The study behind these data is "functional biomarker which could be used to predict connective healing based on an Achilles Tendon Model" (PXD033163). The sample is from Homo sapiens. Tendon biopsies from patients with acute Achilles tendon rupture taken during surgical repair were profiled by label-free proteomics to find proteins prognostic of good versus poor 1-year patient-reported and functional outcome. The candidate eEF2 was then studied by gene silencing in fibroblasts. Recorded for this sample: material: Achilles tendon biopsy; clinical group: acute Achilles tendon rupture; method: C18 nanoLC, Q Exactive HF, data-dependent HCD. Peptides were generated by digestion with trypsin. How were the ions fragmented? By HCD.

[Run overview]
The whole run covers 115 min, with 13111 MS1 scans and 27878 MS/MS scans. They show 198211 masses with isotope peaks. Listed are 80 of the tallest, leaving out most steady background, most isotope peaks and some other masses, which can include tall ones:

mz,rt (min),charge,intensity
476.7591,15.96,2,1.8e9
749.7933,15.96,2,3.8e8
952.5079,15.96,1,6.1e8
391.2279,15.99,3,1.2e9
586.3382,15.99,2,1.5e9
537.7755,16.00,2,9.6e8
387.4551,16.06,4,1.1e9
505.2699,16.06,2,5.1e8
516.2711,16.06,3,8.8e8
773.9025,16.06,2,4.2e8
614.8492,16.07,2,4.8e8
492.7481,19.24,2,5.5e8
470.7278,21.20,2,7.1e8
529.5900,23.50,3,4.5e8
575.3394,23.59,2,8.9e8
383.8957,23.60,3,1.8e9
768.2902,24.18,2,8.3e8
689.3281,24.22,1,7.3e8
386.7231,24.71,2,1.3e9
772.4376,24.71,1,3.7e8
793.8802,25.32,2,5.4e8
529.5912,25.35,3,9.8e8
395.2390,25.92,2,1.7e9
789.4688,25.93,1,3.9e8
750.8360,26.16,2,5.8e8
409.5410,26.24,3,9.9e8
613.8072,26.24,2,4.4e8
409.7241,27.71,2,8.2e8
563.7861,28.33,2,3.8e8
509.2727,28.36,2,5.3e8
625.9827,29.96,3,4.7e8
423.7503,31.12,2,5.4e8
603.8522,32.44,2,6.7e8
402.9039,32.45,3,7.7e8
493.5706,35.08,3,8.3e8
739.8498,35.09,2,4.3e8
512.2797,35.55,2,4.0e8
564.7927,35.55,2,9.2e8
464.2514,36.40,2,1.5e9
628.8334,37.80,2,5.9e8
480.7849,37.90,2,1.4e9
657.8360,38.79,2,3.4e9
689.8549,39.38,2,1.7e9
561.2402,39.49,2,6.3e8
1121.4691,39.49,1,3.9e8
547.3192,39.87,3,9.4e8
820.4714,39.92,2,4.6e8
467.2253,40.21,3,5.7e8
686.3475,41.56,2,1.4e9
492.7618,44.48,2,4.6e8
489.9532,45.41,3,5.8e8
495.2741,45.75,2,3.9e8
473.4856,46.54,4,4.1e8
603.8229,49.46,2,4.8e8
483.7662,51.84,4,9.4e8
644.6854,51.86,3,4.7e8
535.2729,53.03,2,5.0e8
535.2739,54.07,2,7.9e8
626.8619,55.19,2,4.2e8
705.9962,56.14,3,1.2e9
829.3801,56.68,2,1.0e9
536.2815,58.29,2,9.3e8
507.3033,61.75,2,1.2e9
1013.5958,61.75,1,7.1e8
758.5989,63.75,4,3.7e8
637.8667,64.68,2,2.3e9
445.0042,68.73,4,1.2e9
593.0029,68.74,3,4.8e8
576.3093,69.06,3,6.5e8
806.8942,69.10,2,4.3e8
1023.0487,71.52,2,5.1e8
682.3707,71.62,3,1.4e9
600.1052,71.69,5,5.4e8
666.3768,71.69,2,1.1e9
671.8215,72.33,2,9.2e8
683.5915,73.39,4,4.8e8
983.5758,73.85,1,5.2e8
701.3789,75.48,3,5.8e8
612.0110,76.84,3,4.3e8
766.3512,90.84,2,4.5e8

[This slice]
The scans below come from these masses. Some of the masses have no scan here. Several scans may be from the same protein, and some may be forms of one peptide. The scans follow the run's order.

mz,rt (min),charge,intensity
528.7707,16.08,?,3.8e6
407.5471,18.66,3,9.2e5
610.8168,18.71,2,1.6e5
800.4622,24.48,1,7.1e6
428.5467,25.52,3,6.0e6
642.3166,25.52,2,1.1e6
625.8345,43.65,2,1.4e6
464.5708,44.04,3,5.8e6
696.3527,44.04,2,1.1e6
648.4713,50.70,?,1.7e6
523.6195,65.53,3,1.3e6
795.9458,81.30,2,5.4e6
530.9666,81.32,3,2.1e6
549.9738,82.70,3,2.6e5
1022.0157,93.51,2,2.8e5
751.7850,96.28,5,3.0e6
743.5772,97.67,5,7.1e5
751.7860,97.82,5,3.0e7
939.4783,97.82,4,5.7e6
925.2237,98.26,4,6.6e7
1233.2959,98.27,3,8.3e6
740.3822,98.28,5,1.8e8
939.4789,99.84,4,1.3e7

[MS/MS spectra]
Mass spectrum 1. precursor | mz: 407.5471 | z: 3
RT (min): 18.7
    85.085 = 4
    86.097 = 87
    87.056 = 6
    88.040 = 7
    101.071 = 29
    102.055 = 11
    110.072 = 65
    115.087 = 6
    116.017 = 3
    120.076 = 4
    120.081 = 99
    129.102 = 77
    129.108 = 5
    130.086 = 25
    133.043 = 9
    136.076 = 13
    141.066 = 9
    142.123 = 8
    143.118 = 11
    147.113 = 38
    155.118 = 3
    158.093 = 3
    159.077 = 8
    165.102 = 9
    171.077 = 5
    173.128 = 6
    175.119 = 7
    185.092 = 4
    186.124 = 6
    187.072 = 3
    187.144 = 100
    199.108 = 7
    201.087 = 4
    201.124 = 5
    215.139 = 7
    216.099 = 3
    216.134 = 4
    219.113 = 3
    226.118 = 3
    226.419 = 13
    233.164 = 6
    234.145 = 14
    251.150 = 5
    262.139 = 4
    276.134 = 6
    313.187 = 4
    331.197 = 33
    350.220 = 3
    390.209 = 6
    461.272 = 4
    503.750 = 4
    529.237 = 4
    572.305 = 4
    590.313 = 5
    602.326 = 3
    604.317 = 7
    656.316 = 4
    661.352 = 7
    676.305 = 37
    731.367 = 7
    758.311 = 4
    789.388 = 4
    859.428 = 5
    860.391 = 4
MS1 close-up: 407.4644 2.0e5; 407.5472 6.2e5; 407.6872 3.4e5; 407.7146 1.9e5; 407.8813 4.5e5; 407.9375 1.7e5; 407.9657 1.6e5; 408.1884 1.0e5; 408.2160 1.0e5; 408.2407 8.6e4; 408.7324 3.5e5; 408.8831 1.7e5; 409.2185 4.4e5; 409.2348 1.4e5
Ion assignments:
* 86.097 = imm. L/I
* 88.040 = imm. D
* 101.071 = imm. Q
* 102.055 = imm. E
* 120.081 = imm. F
* 129.102 = y1-H2O
* 130.086 = y1-NH3
* 147.113 = y1
* 185.092 = internal PS
* 187.144 = a2
* 215.139 = b2
* 216.134 = y2-H2O
* 234.145 = y2
* 276.134 = internal FQ
* 313.187 = y3-H2O
* 331.197 = y3
* 503.750 = y8(2+)
* 529.237 = internal QERD
* 602.326 = y5
* 731.367 = y6
* 859.428 = y7
Best match: TIFQERDPSK
Est. probability: 0.99
Not ruled out: none
From: Glyceraldehyde-3-phosphate dehydrogenase (GAPDH, P04406)

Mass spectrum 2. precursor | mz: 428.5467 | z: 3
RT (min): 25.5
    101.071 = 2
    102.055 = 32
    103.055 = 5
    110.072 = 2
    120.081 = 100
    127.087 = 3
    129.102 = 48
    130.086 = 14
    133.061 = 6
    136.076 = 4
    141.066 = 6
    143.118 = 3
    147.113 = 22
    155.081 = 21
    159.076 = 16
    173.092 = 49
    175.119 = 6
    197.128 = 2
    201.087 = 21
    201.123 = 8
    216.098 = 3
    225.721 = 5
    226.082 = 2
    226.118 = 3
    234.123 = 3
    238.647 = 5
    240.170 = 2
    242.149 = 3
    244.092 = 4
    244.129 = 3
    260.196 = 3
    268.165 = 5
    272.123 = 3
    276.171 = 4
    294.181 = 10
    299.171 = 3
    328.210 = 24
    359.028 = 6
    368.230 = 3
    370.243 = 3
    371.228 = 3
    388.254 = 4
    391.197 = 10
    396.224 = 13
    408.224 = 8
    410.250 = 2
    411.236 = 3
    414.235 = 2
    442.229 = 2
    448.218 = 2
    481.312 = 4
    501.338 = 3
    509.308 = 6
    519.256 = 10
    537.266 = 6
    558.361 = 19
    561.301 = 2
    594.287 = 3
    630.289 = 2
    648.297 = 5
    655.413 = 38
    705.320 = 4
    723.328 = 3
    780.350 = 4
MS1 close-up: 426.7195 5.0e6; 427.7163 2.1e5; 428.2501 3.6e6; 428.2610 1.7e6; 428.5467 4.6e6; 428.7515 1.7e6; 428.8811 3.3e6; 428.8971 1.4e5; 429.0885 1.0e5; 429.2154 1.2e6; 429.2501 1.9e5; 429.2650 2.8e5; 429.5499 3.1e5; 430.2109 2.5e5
Ion assignments:
* 102.055 = imm. E
* 120.081 = imm. F
* 129.102 = y1-H2O
* 130.086 = y1-NH3
* 147.113 = y1
* 216.098 = b3-NH3(2+)
* 276.171 = y2-H2O
* 294.181 = y2
* 391.197 = y3-NH3
* 408.224 = y3
* 414.235 = internal KDLG
* 448.218 = b3
* 519.256 = y4-H2O
* 537.266 = y4
* 561.301 = b4
* 648.297 = y5-H2O
* 705.320 = y6-H2O
* 723.328 = y6
Best match: (cam)-FKDLGEENFK
Est. probability: 0.65
Not ruled out: FKD(cam)LGEENFK, 0.05; other, 0.30
From: Albumin (ALB, P02768), if the peptide is right

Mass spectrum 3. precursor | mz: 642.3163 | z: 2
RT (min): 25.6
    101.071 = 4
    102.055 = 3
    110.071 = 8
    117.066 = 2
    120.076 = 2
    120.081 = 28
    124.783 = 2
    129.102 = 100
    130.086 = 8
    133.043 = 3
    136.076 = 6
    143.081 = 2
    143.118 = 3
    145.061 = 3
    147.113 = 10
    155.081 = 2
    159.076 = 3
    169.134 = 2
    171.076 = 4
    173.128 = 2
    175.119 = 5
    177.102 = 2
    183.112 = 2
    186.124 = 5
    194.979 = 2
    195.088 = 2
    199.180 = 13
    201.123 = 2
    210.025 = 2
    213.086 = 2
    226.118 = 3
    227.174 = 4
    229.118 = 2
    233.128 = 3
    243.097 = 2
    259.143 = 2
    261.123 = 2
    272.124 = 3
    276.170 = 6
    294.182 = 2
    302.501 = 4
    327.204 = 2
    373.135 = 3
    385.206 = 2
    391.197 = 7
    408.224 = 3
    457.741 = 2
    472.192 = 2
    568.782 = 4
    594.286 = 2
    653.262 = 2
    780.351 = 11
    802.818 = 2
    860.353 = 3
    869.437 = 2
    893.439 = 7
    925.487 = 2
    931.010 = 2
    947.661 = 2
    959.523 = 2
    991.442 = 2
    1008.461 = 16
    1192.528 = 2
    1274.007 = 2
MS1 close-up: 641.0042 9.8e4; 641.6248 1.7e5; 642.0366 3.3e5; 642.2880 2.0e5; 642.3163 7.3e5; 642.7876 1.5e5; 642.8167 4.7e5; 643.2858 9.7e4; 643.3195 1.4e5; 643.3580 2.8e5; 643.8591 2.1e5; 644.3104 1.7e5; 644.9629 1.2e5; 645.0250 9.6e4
Ion assignments:
* 102.055 = imm. E
* 120.081 = imm. F
* 129.102 = y1-H2O
* 130.086 = y1-NH3
* 147.113 = y1
* 259.143 = b2-NH3
* 276.170 = b2
* 294.182 = y2
* 373.135 = internal GEE(cam)
* 391.197 = b3
* 408.224 = y3
* 568.782 = y9(2+)
* 594.286 = y4
* 780.351 = y6
* 893.439 = y7
* 991.442 = y8-NH3
* 1008.461 = y8
Best match: FKDLGEE(cam)NFK
Est. probability: 0.70
Not ruled out: other, 0.30
From: Albumin (ALB, P02768), if the peptide is right

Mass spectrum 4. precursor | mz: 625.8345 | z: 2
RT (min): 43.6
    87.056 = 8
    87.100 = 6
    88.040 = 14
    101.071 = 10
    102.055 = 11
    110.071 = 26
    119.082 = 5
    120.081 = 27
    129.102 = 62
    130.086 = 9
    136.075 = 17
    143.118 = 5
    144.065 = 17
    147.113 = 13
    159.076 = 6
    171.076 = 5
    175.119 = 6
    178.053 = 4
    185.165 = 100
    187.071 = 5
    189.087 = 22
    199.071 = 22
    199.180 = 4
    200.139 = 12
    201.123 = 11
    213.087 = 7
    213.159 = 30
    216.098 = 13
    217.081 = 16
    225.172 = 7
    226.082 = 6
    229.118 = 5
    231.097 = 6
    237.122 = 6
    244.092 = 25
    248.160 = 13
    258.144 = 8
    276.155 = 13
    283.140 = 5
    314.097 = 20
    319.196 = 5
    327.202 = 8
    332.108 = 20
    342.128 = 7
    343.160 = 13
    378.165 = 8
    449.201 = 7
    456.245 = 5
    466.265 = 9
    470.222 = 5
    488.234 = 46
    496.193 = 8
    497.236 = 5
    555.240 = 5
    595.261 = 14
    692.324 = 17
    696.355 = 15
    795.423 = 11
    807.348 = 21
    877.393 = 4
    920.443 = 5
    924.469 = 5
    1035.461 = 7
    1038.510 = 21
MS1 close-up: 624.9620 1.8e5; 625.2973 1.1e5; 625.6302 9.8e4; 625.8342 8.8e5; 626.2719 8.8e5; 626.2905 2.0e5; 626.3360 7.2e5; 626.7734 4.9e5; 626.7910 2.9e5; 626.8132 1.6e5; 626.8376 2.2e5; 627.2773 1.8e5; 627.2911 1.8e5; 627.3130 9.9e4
Ion assignments:
* 87.056 = imm. N
* 102.055 = y1-H2O
* 120.081 = imm. F
* 185.165 = a2
* 213.159 = b2
* 248.160 = y2
* 319.196 = y3
* 327.202 = b3
* 343.160 = internal VNE
* 378.165 = internal TEF
* 449.201 = internal TEFA
* 456.245 = b4
* 466.265 = y4
* 696.355 = y6
* 795.423 = y7
* 924.469 = y8
* 1038.510 = y9
Best match: LVNEVTEFAKT
Est. probability: 0.99
Not ruled out: none
From: Albumin (ALB, P02768)

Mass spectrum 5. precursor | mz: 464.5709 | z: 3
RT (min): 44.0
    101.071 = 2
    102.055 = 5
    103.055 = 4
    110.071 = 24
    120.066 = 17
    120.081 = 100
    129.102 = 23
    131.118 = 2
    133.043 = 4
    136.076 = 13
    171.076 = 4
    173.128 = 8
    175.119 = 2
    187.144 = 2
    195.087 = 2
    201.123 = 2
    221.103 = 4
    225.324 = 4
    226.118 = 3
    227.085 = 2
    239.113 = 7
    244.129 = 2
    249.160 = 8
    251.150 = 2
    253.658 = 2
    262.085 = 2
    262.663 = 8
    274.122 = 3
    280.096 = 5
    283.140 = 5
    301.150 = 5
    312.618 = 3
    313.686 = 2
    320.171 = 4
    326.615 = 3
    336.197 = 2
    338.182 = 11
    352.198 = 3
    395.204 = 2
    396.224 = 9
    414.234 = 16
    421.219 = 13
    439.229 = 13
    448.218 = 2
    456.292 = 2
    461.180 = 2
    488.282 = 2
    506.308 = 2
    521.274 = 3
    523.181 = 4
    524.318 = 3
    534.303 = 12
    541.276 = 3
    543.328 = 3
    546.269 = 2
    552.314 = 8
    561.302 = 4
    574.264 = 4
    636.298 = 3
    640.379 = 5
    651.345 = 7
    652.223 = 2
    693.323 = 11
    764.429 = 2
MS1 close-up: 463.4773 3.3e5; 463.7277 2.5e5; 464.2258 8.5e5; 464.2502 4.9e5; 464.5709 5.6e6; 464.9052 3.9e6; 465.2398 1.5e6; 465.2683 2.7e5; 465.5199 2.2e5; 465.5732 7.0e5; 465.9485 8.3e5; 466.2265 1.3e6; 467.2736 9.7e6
Ion assignments:
* 102.055 = y1-H2O
* 110.071 = imm. H
* 120.066 = y1
* 120.081 = imm. F
* 133.043 = imm. C(cam)
* 173.128 = a2
* 201.123 = b2
* 221.103 = internal HT-H2O
* 239.113 = internal HT
* 244.129 = internal DK
* 251.150 = internal LH
* 262.085 = y2-H2O
* 274.122 = internal LC(cam)
* 280.096 = y2
* 301.150 = internal GDK
* 320.171 = b3-H2O
* 338.182 = b3
* 352.198 = internal LHT
* 414.234 = internal GDKL
* 421.219 = b4-H2O
* 439.229 = b4
* 448.218 = internal FGDK
* 521.274 = y4
* 524.318 = a5
* 534.303 = b5-H2O
* 552.314 = b5
* 636.298 = y5
* 693.323 = y6
Best match: SLHTLFGDKLC(cam)T
Est. probability: 0.99
Not ruled out: none
From: Albumin (ALB, P02768)

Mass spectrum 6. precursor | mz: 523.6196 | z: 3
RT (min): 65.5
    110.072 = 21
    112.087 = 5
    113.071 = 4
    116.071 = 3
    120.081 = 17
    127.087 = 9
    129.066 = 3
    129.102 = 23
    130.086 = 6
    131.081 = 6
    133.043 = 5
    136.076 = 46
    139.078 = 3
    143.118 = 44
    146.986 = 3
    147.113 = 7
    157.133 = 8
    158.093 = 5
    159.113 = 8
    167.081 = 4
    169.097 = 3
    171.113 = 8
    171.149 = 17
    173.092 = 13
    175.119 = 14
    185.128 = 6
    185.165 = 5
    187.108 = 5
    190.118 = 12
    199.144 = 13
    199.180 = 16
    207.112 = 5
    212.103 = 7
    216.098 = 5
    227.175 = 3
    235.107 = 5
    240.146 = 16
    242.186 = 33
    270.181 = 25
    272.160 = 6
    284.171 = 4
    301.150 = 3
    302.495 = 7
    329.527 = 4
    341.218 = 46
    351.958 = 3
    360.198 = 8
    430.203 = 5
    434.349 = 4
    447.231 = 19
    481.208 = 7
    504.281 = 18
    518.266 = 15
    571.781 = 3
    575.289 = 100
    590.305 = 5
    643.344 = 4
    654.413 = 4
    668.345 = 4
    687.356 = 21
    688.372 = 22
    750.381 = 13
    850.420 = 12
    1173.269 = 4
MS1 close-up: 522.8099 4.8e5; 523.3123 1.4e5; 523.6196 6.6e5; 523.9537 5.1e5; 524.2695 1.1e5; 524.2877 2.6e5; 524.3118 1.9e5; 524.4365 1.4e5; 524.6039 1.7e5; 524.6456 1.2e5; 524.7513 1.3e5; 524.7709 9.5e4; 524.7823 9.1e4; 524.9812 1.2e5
Ion assignments: nothing assigned
Best match: unidentified

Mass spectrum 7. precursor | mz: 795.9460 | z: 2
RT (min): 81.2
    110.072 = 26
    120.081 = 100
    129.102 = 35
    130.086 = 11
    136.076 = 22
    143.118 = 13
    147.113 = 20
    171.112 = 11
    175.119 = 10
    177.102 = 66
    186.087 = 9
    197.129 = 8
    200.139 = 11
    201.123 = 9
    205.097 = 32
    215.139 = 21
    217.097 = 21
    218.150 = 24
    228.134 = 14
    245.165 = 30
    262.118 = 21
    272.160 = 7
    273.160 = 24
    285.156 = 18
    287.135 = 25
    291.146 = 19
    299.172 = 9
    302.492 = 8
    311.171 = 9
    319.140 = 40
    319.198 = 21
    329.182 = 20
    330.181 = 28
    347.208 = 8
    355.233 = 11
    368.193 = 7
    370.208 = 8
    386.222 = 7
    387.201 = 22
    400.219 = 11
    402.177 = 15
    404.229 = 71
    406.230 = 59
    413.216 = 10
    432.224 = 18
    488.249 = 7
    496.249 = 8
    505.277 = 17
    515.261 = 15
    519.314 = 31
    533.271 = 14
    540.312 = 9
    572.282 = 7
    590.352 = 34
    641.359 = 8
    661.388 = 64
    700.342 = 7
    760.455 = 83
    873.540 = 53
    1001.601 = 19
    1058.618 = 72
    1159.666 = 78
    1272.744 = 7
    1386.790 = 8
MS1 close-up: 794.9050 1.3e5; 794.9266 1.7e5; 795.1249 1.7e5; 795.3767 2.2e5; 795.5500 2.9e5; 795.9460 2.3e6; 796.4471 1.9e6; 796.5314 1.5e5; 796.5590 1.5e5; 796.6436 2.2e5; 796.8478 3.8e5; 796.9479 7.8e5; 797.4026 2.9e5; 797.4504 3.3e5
Ion assignments:
* 120.081 = imm. F
* 129.102 = y1-H2O
* 130.086 = y1-NH3
* 143.118 = internal GL-CO
* 147.113 = y1
* 171.112 = internal GL
* 177.102 = a2
* 186.087 = internal GQ
* 197.129 = internal LT-H2O
* 200.139 = y2-H2O
* 201.123 = y2-NH3
* 205.097 = b2
* 215.139 = internal LT
* 218.150 = y2
* 228.134 = internal GGL
* 262.118 = b3
* 272.160 = internal GLT
* 287.135 = internal TGQ
* 291.146 = a4
* 299.172 = internal GQI
* 319.140 = b4
* 319.198 = y3
* 329.182 = internal GGLT
* 355.233 = internal IVAA
* 400.219 = internal LTGQ
* 404.229 = a5
* 406.230 = y4
* 432.224 = b5
* 505.277 = a6
* 515.261 = b6-H2O
* 519.314 = y5
* 533.271 = b6
* 572.282 = b7-H2O
* 590.352 = y6
* 661.388 = y7
* 700.342 = b8-H2O
* 760.455 = y8
* 873.540 = y9
* 1001.601 = y10
* 1058.618 = y11
* 1159.666 = y12
* 1272.744 = y13
* 1386.790 = y15
Best match: GFGGLTGQIVAALSTAK
Est. probability: 0.99
Not ruled out: none
From: Proteoglycan 4 (PRG4, Q92954)

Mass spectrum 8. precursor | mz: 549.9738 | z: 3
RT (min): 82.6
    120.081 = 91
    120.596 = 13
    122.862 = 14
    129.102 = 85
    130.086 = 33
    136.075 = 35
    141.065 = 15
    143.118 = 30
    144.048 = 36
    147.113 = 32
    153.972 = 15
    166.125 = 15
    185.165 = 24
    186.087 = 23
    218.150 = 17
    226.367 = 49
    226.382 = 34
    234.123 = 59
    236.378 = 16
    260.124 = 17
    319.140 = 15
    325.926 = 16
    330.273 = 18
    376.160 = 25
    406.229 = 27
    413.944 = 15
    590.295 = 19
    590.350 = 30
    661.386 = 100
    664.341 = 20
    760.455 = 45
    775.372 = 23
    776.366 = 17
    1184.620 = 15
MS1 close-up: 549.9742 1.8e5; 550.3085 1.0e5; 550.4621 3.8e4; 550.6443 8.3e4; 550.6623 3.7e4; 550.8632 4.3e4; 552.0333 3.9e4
Compared with scan 7, this peptide measures about 57.02 Da heavier. Shared peaks include that scan's y1, y2, y4, y6, y7 and y8. Shifted by that mass: scan 7's b3 to 319.140, b4 to 376.160, b6 to 590.295.
Ion assignments:
* 120.081 = imm. F
* 129.102 = y1-H2O
* 130.086 = y1-NH3
* 147.113 = y1
* 186.087 = internal GQ
* 218.150 = y2
* 234.123 = a2
* 260.124 = internal STA
* 319.140 = b3
* 376.160 = b4
* 406.229 = y4
* 590.295 = b6
* 590.350 = y6
* 661.386 = y7
* 760.455 = y8
* 775.372 = b8
Best match: (cam)-GFGGLTGQIVAALSTAK
Est. probability: 0.70
Not ruled out: other, 0.30
From: Proteoglycan 4 (PRG4, Q92954), if the peptide is right

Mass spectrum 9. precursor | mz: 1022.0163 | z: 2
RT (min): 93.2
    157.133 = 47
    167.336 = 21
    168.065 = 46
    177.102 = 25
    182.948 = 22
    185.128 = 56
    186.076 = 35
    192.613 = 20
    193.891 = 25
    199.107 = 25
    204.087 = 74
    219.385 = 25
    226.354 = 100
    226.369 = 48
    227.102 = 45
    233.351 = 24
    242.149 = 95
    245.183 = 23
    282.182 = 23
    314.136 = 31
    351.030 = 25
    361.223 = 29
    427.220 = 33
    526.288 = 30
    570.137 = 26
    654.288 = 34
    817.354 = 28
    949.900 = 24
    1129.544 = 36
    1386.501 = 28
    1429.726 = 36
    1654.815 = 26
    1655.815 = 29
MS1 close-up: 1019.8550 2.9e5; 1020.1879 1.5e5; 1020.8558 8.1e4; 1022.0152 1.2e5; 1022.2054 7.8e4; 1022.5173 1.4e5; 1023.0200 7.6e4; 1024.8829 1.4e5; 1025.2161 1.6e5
Ion assignments:
* 157.133 = a2
* 185.128 = b2
* 242.149 = b3
* 314.136 = internal PES
* 427.220 = internal PESL
* 526.288 = internal PESLV
* 654.288 = y5
* 817.354 = y6
* 1129.544 = y9
* 1654.815 = y14
* 1655.815 = y14+i
Best match: ALGFPESLVIQAYFAC(cam)EK
Est. probability: 0.90
Not ruled out: none
From: UV excision repair protein RAD23 homolog A (RAD23A, P54725)

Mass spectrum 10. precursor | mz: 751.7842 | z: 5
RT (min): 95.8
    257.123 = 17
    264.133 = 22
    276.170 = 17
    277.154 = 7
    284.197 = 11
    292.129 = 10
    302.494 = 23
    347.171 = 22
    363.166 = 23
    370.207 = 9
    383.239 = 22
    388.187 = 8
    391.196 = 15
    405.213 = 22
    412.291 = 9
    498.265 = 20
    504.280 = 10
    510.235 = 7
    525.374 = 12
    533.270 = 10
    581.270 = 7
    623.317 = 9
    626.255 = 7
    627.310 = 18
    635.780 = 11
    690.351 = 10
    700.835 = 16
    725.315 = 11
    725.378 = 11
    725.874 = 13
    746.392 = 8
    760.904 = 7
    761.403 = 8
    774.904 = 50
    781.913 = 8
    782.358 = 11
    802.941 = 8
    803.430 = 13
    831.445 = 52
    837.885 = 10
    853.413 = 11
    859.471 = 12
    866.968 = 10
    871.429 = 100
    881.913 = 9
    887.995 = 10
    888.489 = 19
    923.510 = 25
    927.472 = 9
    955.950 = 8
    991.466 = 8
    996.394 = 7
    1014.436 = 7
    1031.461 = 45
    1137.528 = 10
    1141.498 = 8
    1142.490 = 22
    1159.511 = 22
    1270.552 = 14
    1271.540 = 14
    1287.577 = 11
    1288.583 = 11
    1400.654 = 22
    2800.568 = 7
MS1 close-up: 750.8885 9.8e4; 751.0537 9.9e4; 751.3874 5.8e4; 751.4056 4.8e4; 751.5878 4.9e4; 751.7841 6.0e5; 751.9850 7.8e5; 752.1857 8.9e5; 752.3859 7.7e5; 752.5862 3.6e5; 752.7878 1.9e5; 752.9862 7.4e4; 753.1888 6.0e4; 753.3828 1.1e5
Ion assignments:
* 257.123 = internal QQ
* 264.133 = internal QY-CO
* 276.170 = b2
* 277.154 = internal YL
* 284.197 = internal ALV
* 292.129 = internal QY
* 347.171 = internal FAQ
* 363.166 = internal AQY
* 370.207 = internal LQQ
* 383.239 = y3
* 391.196 = b3
* 405.213 = internal QYL
* 412.291 = internal KALV
* 498.265 = y4
* 504.280 = b4
* 510.235 = internal FAQY
* 533.270 = internal QYLQ
* 626.255 = internal PFEDH
* 627.310 = y5
* 635.780 = y10-NH3(2+)
* 690.351 = b6
* 700.835 = y11(2+)
* 725.378 = b12(2+)
* 725.874 = b12(2+)+i
* 774.904 = b13(2+)
* 782.358 = y12(2+)
* 831.445 = b14(2+)
* 837.885 = y13-NH3(2+)
* 853.413 = y7-H2O
* 871.429 = y7
* 881.913 = y14(2+)
* 887.995 = b15(2+)
* 888.489 = b15(2+)+i
* 923.510 = b16(2+)
* 1014.436 = y8-NH3
* 1031.461 = y8
* 1137.528 = b9
* 1141.498 = y9-H2O
* 1142.490 = y9-NH3
* 1159.511 = y9
* 1270.552 = y10-NH3
* 1287.577 = y10
* 1288.583 = y10+i
* 1400.654 = y11
Best match: FKDLGEE(cam)NFKALVLIAFAQYLQQC(cam)PFEDHVK
Est. probability: 0.50
Not ruled out: FKDLGEENFK(cam)ALVLIAFAQYLQQC(cam)PFEDHVK, 0.10; FKDLGE(cam)ENFKALVLIAFAQYLQQC(cam)PFEDHVK, 0.05; other, 0.35
From: Albumin (ALB, P02768), if the peptide is right

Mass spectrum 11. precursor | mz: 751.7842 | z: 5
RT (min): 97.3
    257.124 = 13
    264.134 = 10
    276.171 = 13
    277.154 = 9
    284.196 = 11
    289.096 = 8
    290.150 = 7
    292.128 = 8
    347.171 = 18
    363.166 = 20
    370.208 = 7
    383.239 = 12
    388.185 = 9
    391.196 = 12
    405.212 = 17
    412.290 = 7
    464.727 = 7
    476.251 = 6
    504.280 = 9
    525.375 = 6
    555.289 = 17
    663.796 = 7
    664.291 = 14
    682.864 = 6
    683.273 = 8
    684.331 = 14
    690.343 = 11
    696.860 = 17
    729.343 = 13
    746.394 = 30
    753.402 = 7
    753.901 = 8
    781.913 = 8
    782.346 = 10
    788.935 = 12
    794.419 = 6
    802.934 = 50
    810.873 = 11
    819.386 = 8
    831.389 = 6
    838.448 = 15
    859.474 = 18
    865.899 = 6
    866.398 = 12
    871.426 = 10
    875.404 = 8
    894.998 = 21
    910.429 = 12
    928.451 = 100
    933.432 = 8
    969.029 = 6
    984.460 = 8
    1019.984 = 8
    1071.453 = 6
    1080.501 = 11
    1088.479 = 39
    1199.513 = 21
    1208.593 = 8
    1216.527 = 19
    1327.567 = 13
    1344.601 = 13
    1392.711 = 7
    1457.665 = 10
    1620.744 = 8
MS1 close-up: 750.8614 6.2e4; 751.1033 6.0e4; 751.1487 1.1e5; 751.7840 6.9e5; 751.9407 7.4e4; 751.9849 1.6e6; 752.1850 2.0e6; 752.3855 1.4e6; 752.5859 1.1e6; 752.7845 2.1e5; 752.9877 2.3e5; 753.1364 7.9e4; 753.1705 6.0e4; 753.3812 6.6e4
Ion assignments:
* 257.124 = internal QQ
* 264.134 = internal QY-CO
* 276.171 = b2
* 277.154 = internal YL
* 284.196 = internal ALV
* 289.096 = internal QC(cam)
* 290.150 = internal AFA
* 292.128 = internal QY
* 347.171 = internal FAQ
* 363.166 = internal AQY
* 370.208 = internal LQQ
* 383.239 = y3
* 391.196 = b3
* 405.212 = internal QYL
* 412.290 = internal KALV
* 464.727 = y7(2+)
* 476.251 = internal AQYL
* 504.280 = b4
* 555.289 = y4
* 663.796 = y10-H2O(2+)
* 664.291 = y10-NH3(2+)
* 683.273 = internal PFED(cam)H
* 684.331 = y5
* 690.343 = b6
* 696.860 = b12(2+)
* 729.343 = y11(2+)
* 746.394 = b13(2+)
* 782.346 = internal PFED(cam)HV
* 794.419 = b14-NH3(2+)
* 802.934 = b14(2+)
* 810.873 = y12(2+)
* 819.386 = b7
* 831.389 = y6
* 859.474 = b15(2+)
* 865.899 = y13-H2O(2+)
* 866.398 = y13-NH3(2+)
* 894.998 = b16(2+)
* 910.429 = y14(2+)
* 928.451 = y7
* 933.432 = b8
* 1071.453 = y8-NH3
* 1080.501 = b9
* 1088.479 = y8
* 1199.513 = y9-NH3
* 1208.593 = b10
* 1216.527 = y9
* 1327.567 = y10-NH3
* 1344.601 = y10
* 1392.711 = b12
* 1457.665 = y11
* 1620.744 = y12
Best match: FKDLGEENFKALVLIAFAQYLQQC(cam)PFED(cam)HVK
Est. probability: 0.70
Not ruled out: FKDLGEENFKALVLIAFAQYLQQC(cam)PFEDH(cam)VK, 0.15; other, 0.15
From: Albumin (ALB, P02768)

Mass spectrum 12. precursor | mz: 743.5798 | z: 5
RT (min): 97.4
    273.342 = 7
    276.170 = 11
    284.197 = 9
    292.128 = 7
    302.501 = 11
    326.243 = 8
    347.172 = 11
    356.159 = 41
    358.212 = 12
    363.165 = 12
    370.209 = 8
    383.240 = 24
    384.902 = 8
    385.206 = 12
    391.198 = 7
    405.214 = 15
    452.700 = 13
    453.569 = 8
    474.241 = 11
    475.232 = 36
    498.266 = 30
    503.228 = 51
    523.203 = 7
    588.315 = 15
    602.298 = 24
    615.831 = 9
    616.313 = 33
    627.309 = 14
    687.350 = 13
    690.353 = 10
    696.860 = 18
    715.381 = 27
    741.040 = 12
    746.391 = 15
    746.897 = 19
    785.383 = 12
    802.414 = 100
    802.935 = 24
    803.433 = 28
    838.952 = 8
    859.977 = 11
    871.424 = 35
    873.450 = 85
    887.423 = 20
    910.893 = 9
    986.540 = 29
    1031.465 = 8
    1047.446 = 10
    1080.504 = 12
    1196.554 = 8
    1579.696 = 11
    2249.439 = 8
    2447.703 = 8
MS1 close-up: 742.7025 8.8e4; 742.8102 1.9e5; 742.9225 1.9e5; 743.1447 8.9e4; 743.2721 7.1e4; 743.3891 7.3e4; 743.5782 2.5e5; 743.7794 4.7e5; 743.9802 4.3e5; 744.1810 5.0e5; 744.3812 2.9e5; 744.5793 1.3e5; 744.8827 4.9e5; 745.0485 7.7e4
Ion assignments:
* 276.170 = b2
* 284.197 = internal ALV
* 326.243 = internal LVL
* 347.172 = internal FAQ
* 363.165 = internal AQY
* 370.209 = internal LQQ
* 383.240 = y3
* 391.198 = b3
* 405.214 = internal QYL
* 498.266 = y4
* 627.309 = y5
* 696.860 = b12(2+)
* 746.391 = b13(2+)
* 746.897 = b13(2+)+i
* 802.935 = b14(2+)
* 803.433 = b14(2+)+i
* 887.423 = y7
* 1047.446 = y8
* 1080.504 = b9
Best match: FKDLGEENFKALVLIAFAQYLQQC(cam)P(ox)FEDHVK
Est. probability: 0.30
Not ruled out: other, 0.70
From: Albumin (ALB, P02768), if the peptide is right

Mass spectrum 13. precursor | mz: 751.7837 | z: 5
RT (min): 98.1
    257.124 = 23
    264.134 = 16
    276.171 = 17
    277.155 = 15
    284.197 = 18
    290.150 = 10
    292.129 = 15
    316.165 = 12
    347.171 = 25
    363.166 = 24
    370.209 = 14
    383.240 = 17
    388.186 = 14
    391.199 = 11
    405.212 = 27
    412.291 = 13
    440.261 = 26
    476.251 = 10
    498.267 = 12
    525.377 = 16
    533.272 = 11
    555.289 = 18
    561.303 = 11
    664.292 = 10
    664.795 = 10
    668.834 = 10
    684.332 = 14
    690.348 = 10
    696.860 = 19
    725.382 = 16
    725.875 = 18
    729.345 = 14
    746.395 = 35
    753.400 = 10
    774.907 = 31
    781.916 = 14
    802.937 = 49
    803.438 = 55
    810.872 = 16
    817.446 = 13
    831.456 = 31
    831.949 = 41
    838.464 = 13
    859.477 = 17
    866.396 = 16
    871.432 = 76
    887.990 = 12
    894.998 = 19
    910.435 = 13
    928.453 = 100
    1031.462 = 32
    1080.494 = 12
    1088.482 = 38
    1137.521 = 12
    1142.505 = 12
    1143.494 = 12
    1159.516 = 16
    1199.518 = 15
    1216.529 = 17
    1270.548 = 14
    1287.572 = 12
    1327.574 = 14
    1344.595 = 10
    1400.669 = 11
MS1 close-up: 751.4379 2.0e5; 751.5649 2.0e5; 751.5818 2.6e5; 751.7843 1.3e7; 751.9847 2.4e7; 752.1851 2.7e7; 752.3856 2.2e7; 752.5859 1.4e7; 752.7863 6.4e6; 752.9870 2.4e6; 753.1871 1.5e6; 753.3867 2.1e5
Ion assignments:
* 257.124 = internal QQ
* 264.134 = internal QY-CO
* 276.171 = b2
* 277.155 = internal YL
* 284.197 = internal ALV
* 290.150 = internal AFA
* 292.129 = internal QY
* 347.171 = internal FAQ
* 363.166 = internal AQY
* 370.209 = internal LQQ
* 391.199 = b3
* 405.212 = internal QYL
* 412.291 = internal KALV
* 440.261 = y3
* 476.251 = internal AQYL
* 533.272 = internal QYLQ
* 555.289 = y4
* 561.303 = b5
* 664.292 = y10-NH3(2+)
* 664.795 = y10-NH3(2+)+i
* 684.332 = y5
* 690.348 = b6
* 696.860 = b12(2+)
* 729.345 = y11(2+)
* 746.395 = b13(2+)
* 802.937 = b14(2+)
* 803.438 = b14(2+)+i
* 810.872 = y12(2+)
* 859.477 = b15(2+)
* 866.396 = y13-NH3(2+)
* 894.998 = b16(2+)
* 928.453 = y7
* 1080.494 = b9
* 1088.482 = y8
* 1199.518 = y9-NH3
* 1216.529 = y9
* 1327.574 = y10-NH3
* 1344.595 = y10
Best match: FKDLGEENFKALVLIAFAQYLQQC(cam)PFEDH(cam)VK
Est. probability: 0.50
Not ruled out: FKDLGEENFKALVLIAFAQYLQQC(cam)PFE(cam)DHVK, 0.10; FKDLGEENFKALVLIAFAQYLQQC(cam)PFED(cam)HVK, 0.10; other, 0.30
From: Albumin (ALB, P02768), if the peptide is right

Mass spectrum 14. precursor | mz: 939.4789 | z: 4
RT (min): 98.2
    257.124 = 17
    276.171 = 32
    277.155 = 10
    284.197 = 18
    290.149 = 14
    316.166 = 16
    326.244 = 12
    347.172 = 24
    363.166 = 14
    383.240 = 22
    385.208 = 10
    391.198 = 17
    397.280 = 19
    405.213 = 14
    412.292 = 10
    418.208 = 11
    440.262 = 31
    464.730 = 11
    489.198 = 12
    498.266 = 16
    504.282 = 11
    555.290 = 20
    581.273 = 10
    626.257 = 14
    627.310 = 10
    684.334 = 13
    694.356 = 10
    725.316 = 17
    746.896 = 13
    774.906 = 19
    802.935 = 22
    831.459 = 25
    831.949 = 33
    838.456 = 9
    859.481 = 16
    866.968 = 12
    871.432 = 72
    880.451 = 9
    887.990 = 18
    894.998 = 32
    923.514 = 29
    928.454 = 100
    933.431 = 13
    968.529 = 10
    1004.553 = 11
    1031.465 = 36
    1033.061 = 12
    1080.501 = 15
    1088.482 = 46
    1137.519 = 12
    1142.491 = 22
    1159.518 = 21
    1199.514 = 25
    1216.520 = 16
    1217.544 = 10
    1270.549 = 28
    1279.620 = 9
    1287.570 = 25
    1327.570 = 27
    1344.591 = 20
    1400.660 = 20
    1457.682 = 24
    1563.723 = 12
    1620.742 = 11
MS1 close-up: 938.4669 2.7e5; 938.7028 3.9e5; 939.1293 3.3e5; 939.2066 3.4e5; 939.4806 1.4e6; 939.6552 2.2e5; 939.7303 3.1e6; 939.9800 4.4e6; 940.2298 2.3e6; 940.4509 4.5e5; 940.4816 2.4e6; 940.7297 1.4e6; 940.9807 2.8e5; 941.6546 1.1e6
Ion assignments:
* 257.124 = internal QQ
* 276.171 = b2
* 277.155 = internal YL
* 284.197 = internal ALV
* 290.149 = internal AFA
* 326.244 = internal LVL
* 347.172 = internal FAQ
* 363.166 = internal AQY
* 391.198 = b3
* 397.280 = internal ALVL
* 405.213 = internal QYL
* 412.292 = internal KALV
* 418.208 = internal AFAQ
* 440.262 = y3
* 464.730 = y7(2+)
* 489.198 = internal PFED
* 504.282 = b4
* 555.290 = y4
* 684.334 = y5
* 802.935 = b14(2+)
* 859.481 = b15(2+)
* 894.998 = b16(2+)
* 928.454 = y7
* 933.431 = b8
* 968.529 = b17(2+)
* 1080.501 = b9
* 1088.482 = y8
* 1199.514 = y9-NH3
* 1279.620 = b11
* 1327.570 = y10-NH3
* 1344.591 = y10
* 1457.682 = y11
* 1620.742 = y12
Best match: FKDLGEENFKALVLIAFAQYLQQC(cam)PFEDH(cam)VK
Est. probability: 0.30
Not ruled out: FKDLGEENFKALVLIAFAQYLQQC(cam)PFE(cam)DHVK, 0.05; FKDLGEENFK(cam)ALVLIAFAQYLQQC(cam)PFEDHVK, 0.05; FKDLGEENFKALVLIAFAQYLQQC(cam)PFED(cam)HVK, 0.05; other, 0.55
From: Albumin (ALB, P02768), if the peptide is right

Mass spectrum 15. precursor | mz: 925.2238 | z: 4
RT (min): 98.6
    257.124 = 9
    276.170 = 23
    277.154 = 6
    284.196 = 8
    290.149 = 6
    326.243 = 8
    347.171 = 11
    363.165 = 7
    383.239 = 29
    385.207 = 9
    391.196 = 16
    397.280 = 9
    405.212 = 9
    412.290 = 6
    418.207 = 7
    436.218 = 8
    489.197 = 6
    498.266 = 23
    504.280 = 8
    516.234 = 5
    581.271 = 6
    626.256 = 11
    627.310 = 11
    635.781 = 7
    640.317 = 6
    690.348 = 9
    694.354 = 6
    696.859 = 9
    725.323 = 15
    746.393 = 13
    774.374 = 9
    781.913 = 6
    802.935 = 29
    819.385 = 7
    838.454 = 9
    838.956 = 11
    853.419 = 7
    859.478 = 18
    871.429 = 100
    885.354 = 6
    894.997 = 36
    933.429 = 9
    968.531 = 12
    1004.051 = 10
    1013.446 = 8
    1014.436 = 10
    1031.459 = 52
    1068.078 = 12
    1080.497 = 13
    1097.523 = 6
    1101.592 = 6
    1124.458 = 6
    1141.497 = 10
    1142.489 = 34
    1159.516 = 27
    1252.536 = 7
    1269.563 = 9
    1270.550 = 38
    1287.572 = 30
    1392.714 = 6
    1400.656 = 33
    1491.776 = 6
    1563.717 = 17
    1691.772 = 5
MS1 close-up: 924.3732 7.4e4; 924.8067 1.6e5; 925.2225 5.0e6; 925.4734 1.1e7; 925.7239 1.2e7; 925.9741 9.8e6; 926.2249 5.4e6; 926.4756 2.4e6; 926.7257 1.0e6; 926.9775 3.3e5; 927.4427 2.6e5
Ion assignments:
* 257.124 = internal QQ
* 276.170 = b2
* 277.154 = internal YL
* 284.196 = internal ALV
* 290.149 = internal AFA
* 326.243 = internal LVL
* 347.171 = internal FAQ
* 363.165 = internal AQY
* 383.239 = y3
* 391.196 = b3
* 397.280 = internal ALVL
* 405.212 = internal QYL
* 412.290 = internal KALV
* 418.207 = internal AFAQ
* 436.218 = y7(2+)
* 489.197 = internal PFED
* 498.266 = y4
* 504.280 = b4
* 516.234 = y8(2+)
* 626.256 = internal PFEDH
* 627.310 = y5
* 635.781 = y10-NH3(2+)
* 640.317 = b11(2+)
* 690.348 = b6
* 696.859 = b12(2+)
* 725.323 = internal PFEDHV
* 746.393 = b13(2+)
* 774.374 = y6
* 802.935 = b14(2+)
* 819.385 = b7
* 853.419 = y7-H2O
* 859.478 = b15(2+)
* 871.429 = y7
* 894.997 = b16(2+)
* 933.429 = b8
* 968.531 = b17(2+)
* 1004.051 = b18(2+)
* 1013.446 = y8-H2O
* 1014.436 = y8-NH3
* 1031.459 = y8
* 1068.078 = b19(2+)
* 1080.497 = b9
* 1141.497 = y9-H2O
* 1142.489 = y9-NH3
* 1159.516 = y9
* 1269.563 = y10-H2O
* 1270.550 = y10-NH3
* 1287.572 = y10
* 1392.714 = b12
* 1400.656 = y11
* 1491.776 = b13
* 1563.717 = y12
* 1691.772 = y13
Best match: FKDLGEENFKALVLIAFAQYLQQC(cam)PFEDHVK
Est. probability: 0.99
Not ruled out: none
From: Albumin (ALB, P02768)

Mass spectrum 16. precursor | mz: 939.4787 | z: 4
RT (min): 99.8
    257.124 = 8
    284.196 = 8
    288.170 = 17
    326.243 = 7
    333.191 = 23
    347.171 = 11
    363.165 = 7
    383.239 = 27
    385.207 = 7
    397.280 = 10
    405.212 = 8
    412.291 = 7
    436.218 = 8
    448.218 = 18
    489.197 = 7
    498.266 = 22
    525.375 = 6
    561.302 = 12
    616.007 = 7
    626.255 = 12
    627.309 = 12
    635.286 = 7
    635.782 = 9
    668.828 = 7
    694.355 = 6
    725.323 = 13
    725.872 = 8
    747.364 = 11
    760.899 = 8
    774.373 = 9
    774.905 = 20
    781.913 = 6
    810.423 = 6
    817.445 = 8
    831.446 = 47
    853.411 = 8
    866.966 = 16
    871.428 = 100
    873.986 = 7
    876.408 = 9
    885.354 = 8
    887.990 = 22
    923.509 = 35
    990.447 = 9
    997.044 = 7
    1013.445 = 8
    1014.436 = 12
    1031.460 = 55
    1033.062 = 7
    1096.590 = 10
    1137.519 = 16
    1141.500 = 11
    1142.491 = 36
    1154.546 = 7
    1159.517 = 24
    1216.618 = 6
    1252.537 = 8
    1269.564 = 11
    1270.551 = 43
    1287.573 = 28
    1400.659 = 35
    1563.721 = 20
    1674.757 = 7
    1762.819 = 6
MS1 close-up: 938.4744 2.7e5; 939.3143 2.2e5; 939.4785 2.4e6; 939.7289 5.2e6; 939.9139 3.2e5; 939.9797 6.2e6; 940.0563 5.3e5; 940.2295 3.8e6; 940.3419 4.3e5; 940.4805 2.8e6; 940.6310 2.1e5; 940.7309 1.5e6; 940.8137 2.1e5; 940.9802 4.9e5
Compared with scan 15, this peptide measures about 57.02 Da heavier. Recurring here: scan 15's y6, y7, y7(2+), y8, y9, y10, y11 and y12. Shifted by that mass: that scan's b2 to 333.191, b3 to 448.218, b4 to 561.302, b6 to 747.364, b7 to 876.408.
Ion assignments:
* 257.124 = internal QQ
* 284.196 = internal ALV
* 326.243 = internal LVL
* 333.191 = b2
* 347.171 = internal FAQ
* 363.165 = internal AQY
* 383.239 = y3
* 397.280 = internal ALVL
* 405.212 = internal QYL
* 412.291 = internal KALV
* 436.218 = y7(2+)
* 448.218 = b3
* 489.197 = internal PFED
* 498.266 = y4
* 561.302 = b4
* 616.007 = b16(3+)
* 626.255 = internal PFEDH
* 627.309 = y5
* 635.286 = y10-H2O(2+)
* 635.782 = y10-NH3(2+)
* 668.828 = b11(2+)
* 725.323 = internal PFEDHV
* 747.364 = b6
* 774.373 = y6
* 774.905 = b13(2+)
* 831.446 = b14(2+)
* 853.411 = y7-H2O
* 871.428 = y7
* 876.408 = b7
* 887.990 = b15(2+)
* 923.509 = b16(2+)
* 990.447 = b8
* 997.044 = b17(2+)
* 1013.445 = y8-H2O
* 1014.436 = y8-NH3
* 1031.460 = y8
* 1096.590 = b19(2+)
* 1137.519 = b9
* 1141.500 = y9-H2O
* 1142.491 = y9-NH3
* 1159.517 = y9
* 1269.564 = y10-H2O
* 1270.551 = y10-NH3
* 1287.573 = y10
* 1400.659 = y11
* 1563.721 = y12
* 1674.757 = y13-NH3
* 1762.819 = y14
Best match: (cam)-FKDLGEENFKALVLIAFAQYLQQC(cam)PFEDHVK
Est. probability: 0.60
Not ruled out: FK(cam)DLGEENFKALVLIAFAQYLQQC(cam)PFEDHVK, 0.10; other, 0.30
From: Albumin (ALB, P02768), if the peptide is right

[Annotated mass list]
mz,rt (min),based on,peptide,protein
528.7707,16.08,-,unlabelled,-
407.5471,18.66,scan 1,TIFQERDPSK,GAPDH
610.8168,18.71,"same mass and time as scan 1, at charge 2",TIFQERDPSK,GAPDH
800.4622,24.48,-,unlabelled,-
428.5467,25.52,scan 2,(cam)-FKDLGEENFK (uncertain),"ALB, if the peptide is right"
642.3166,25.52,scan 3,FKDLGEE(cam)NFK (uncertain),"ALB, if the peptide is right"
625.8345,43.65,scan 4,LVNEVTEFAKT,ALB
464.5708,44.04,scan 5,SLHTLFGDKLC(cam)T,ALB
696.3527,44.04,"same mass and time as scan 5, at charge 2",SLHTLFGDKLC(cam)T,ALB
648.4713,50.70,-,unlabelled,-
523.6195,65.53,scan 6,unlabelled,-
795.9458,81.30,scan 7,GFGGLTGQIVAALSTAK,PRG4
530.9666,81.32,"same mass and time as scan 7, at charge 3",GFGGLTGQIVAALSTAK,PRG4
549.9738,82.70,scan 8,(cam)-GFGGLTGQIVAALSTAK (uncertain),"PRG4, if the peptide is right"
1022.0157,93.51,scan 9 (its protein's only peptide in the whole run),ALGFPESLVIQAYFAC(cam)EK,RAD23A (rests on one peptide)
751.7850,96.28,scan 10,FKDLGEE(cam)NFKALVLIAFAQYLQQC(cam)PFEDHVK (uncertain),"ALB, if the peptide is right"
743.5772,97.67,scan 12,FKDLGEENFKALVLIAFAQYLQQC(cam)P(ox)FEDHVK (only a guess),"ALB, if the peptide is right"
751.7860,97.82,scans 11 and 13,FKDLGEENFKALVLIAFAQYLQQC(cam)PFED(cam)HVK (site uncertain),ALB
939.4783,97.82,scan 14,FKDLGEENFKALVLIAFAQYLQQC(cam)PFEDH(cam)VK (only a guess),"ALB, if the peptide is right"
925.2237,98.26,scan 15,FKDLGEENFKALVLIAFAQYLQQC(cam)PFEDHVK,ALB
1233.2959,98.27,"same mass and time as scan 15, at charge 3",FKDLGEENFKALVLIAFAQYLQQC(cam)PFEDHVK,ALB
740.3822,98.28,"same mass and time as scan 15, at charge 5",FKDLGEENFKALVLIAFAQYLQQC(cam)PFEDHVK,ALB
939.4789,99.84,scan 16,(cam)-FKDLGEENFKALVLIAFAQYLQQC(cam)PFEDHVK (uncertain),"ALB, if the peptide is right"

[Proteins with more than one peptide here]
- Scans 4, 5, 11 and 15: 3 peptides of Albumin (ALB, P02768). These scans cover residues 35-76 and 89-100 of its 609 residues. Scans 2, 3, 10, 12, 13, 14 and 16 may belong here too.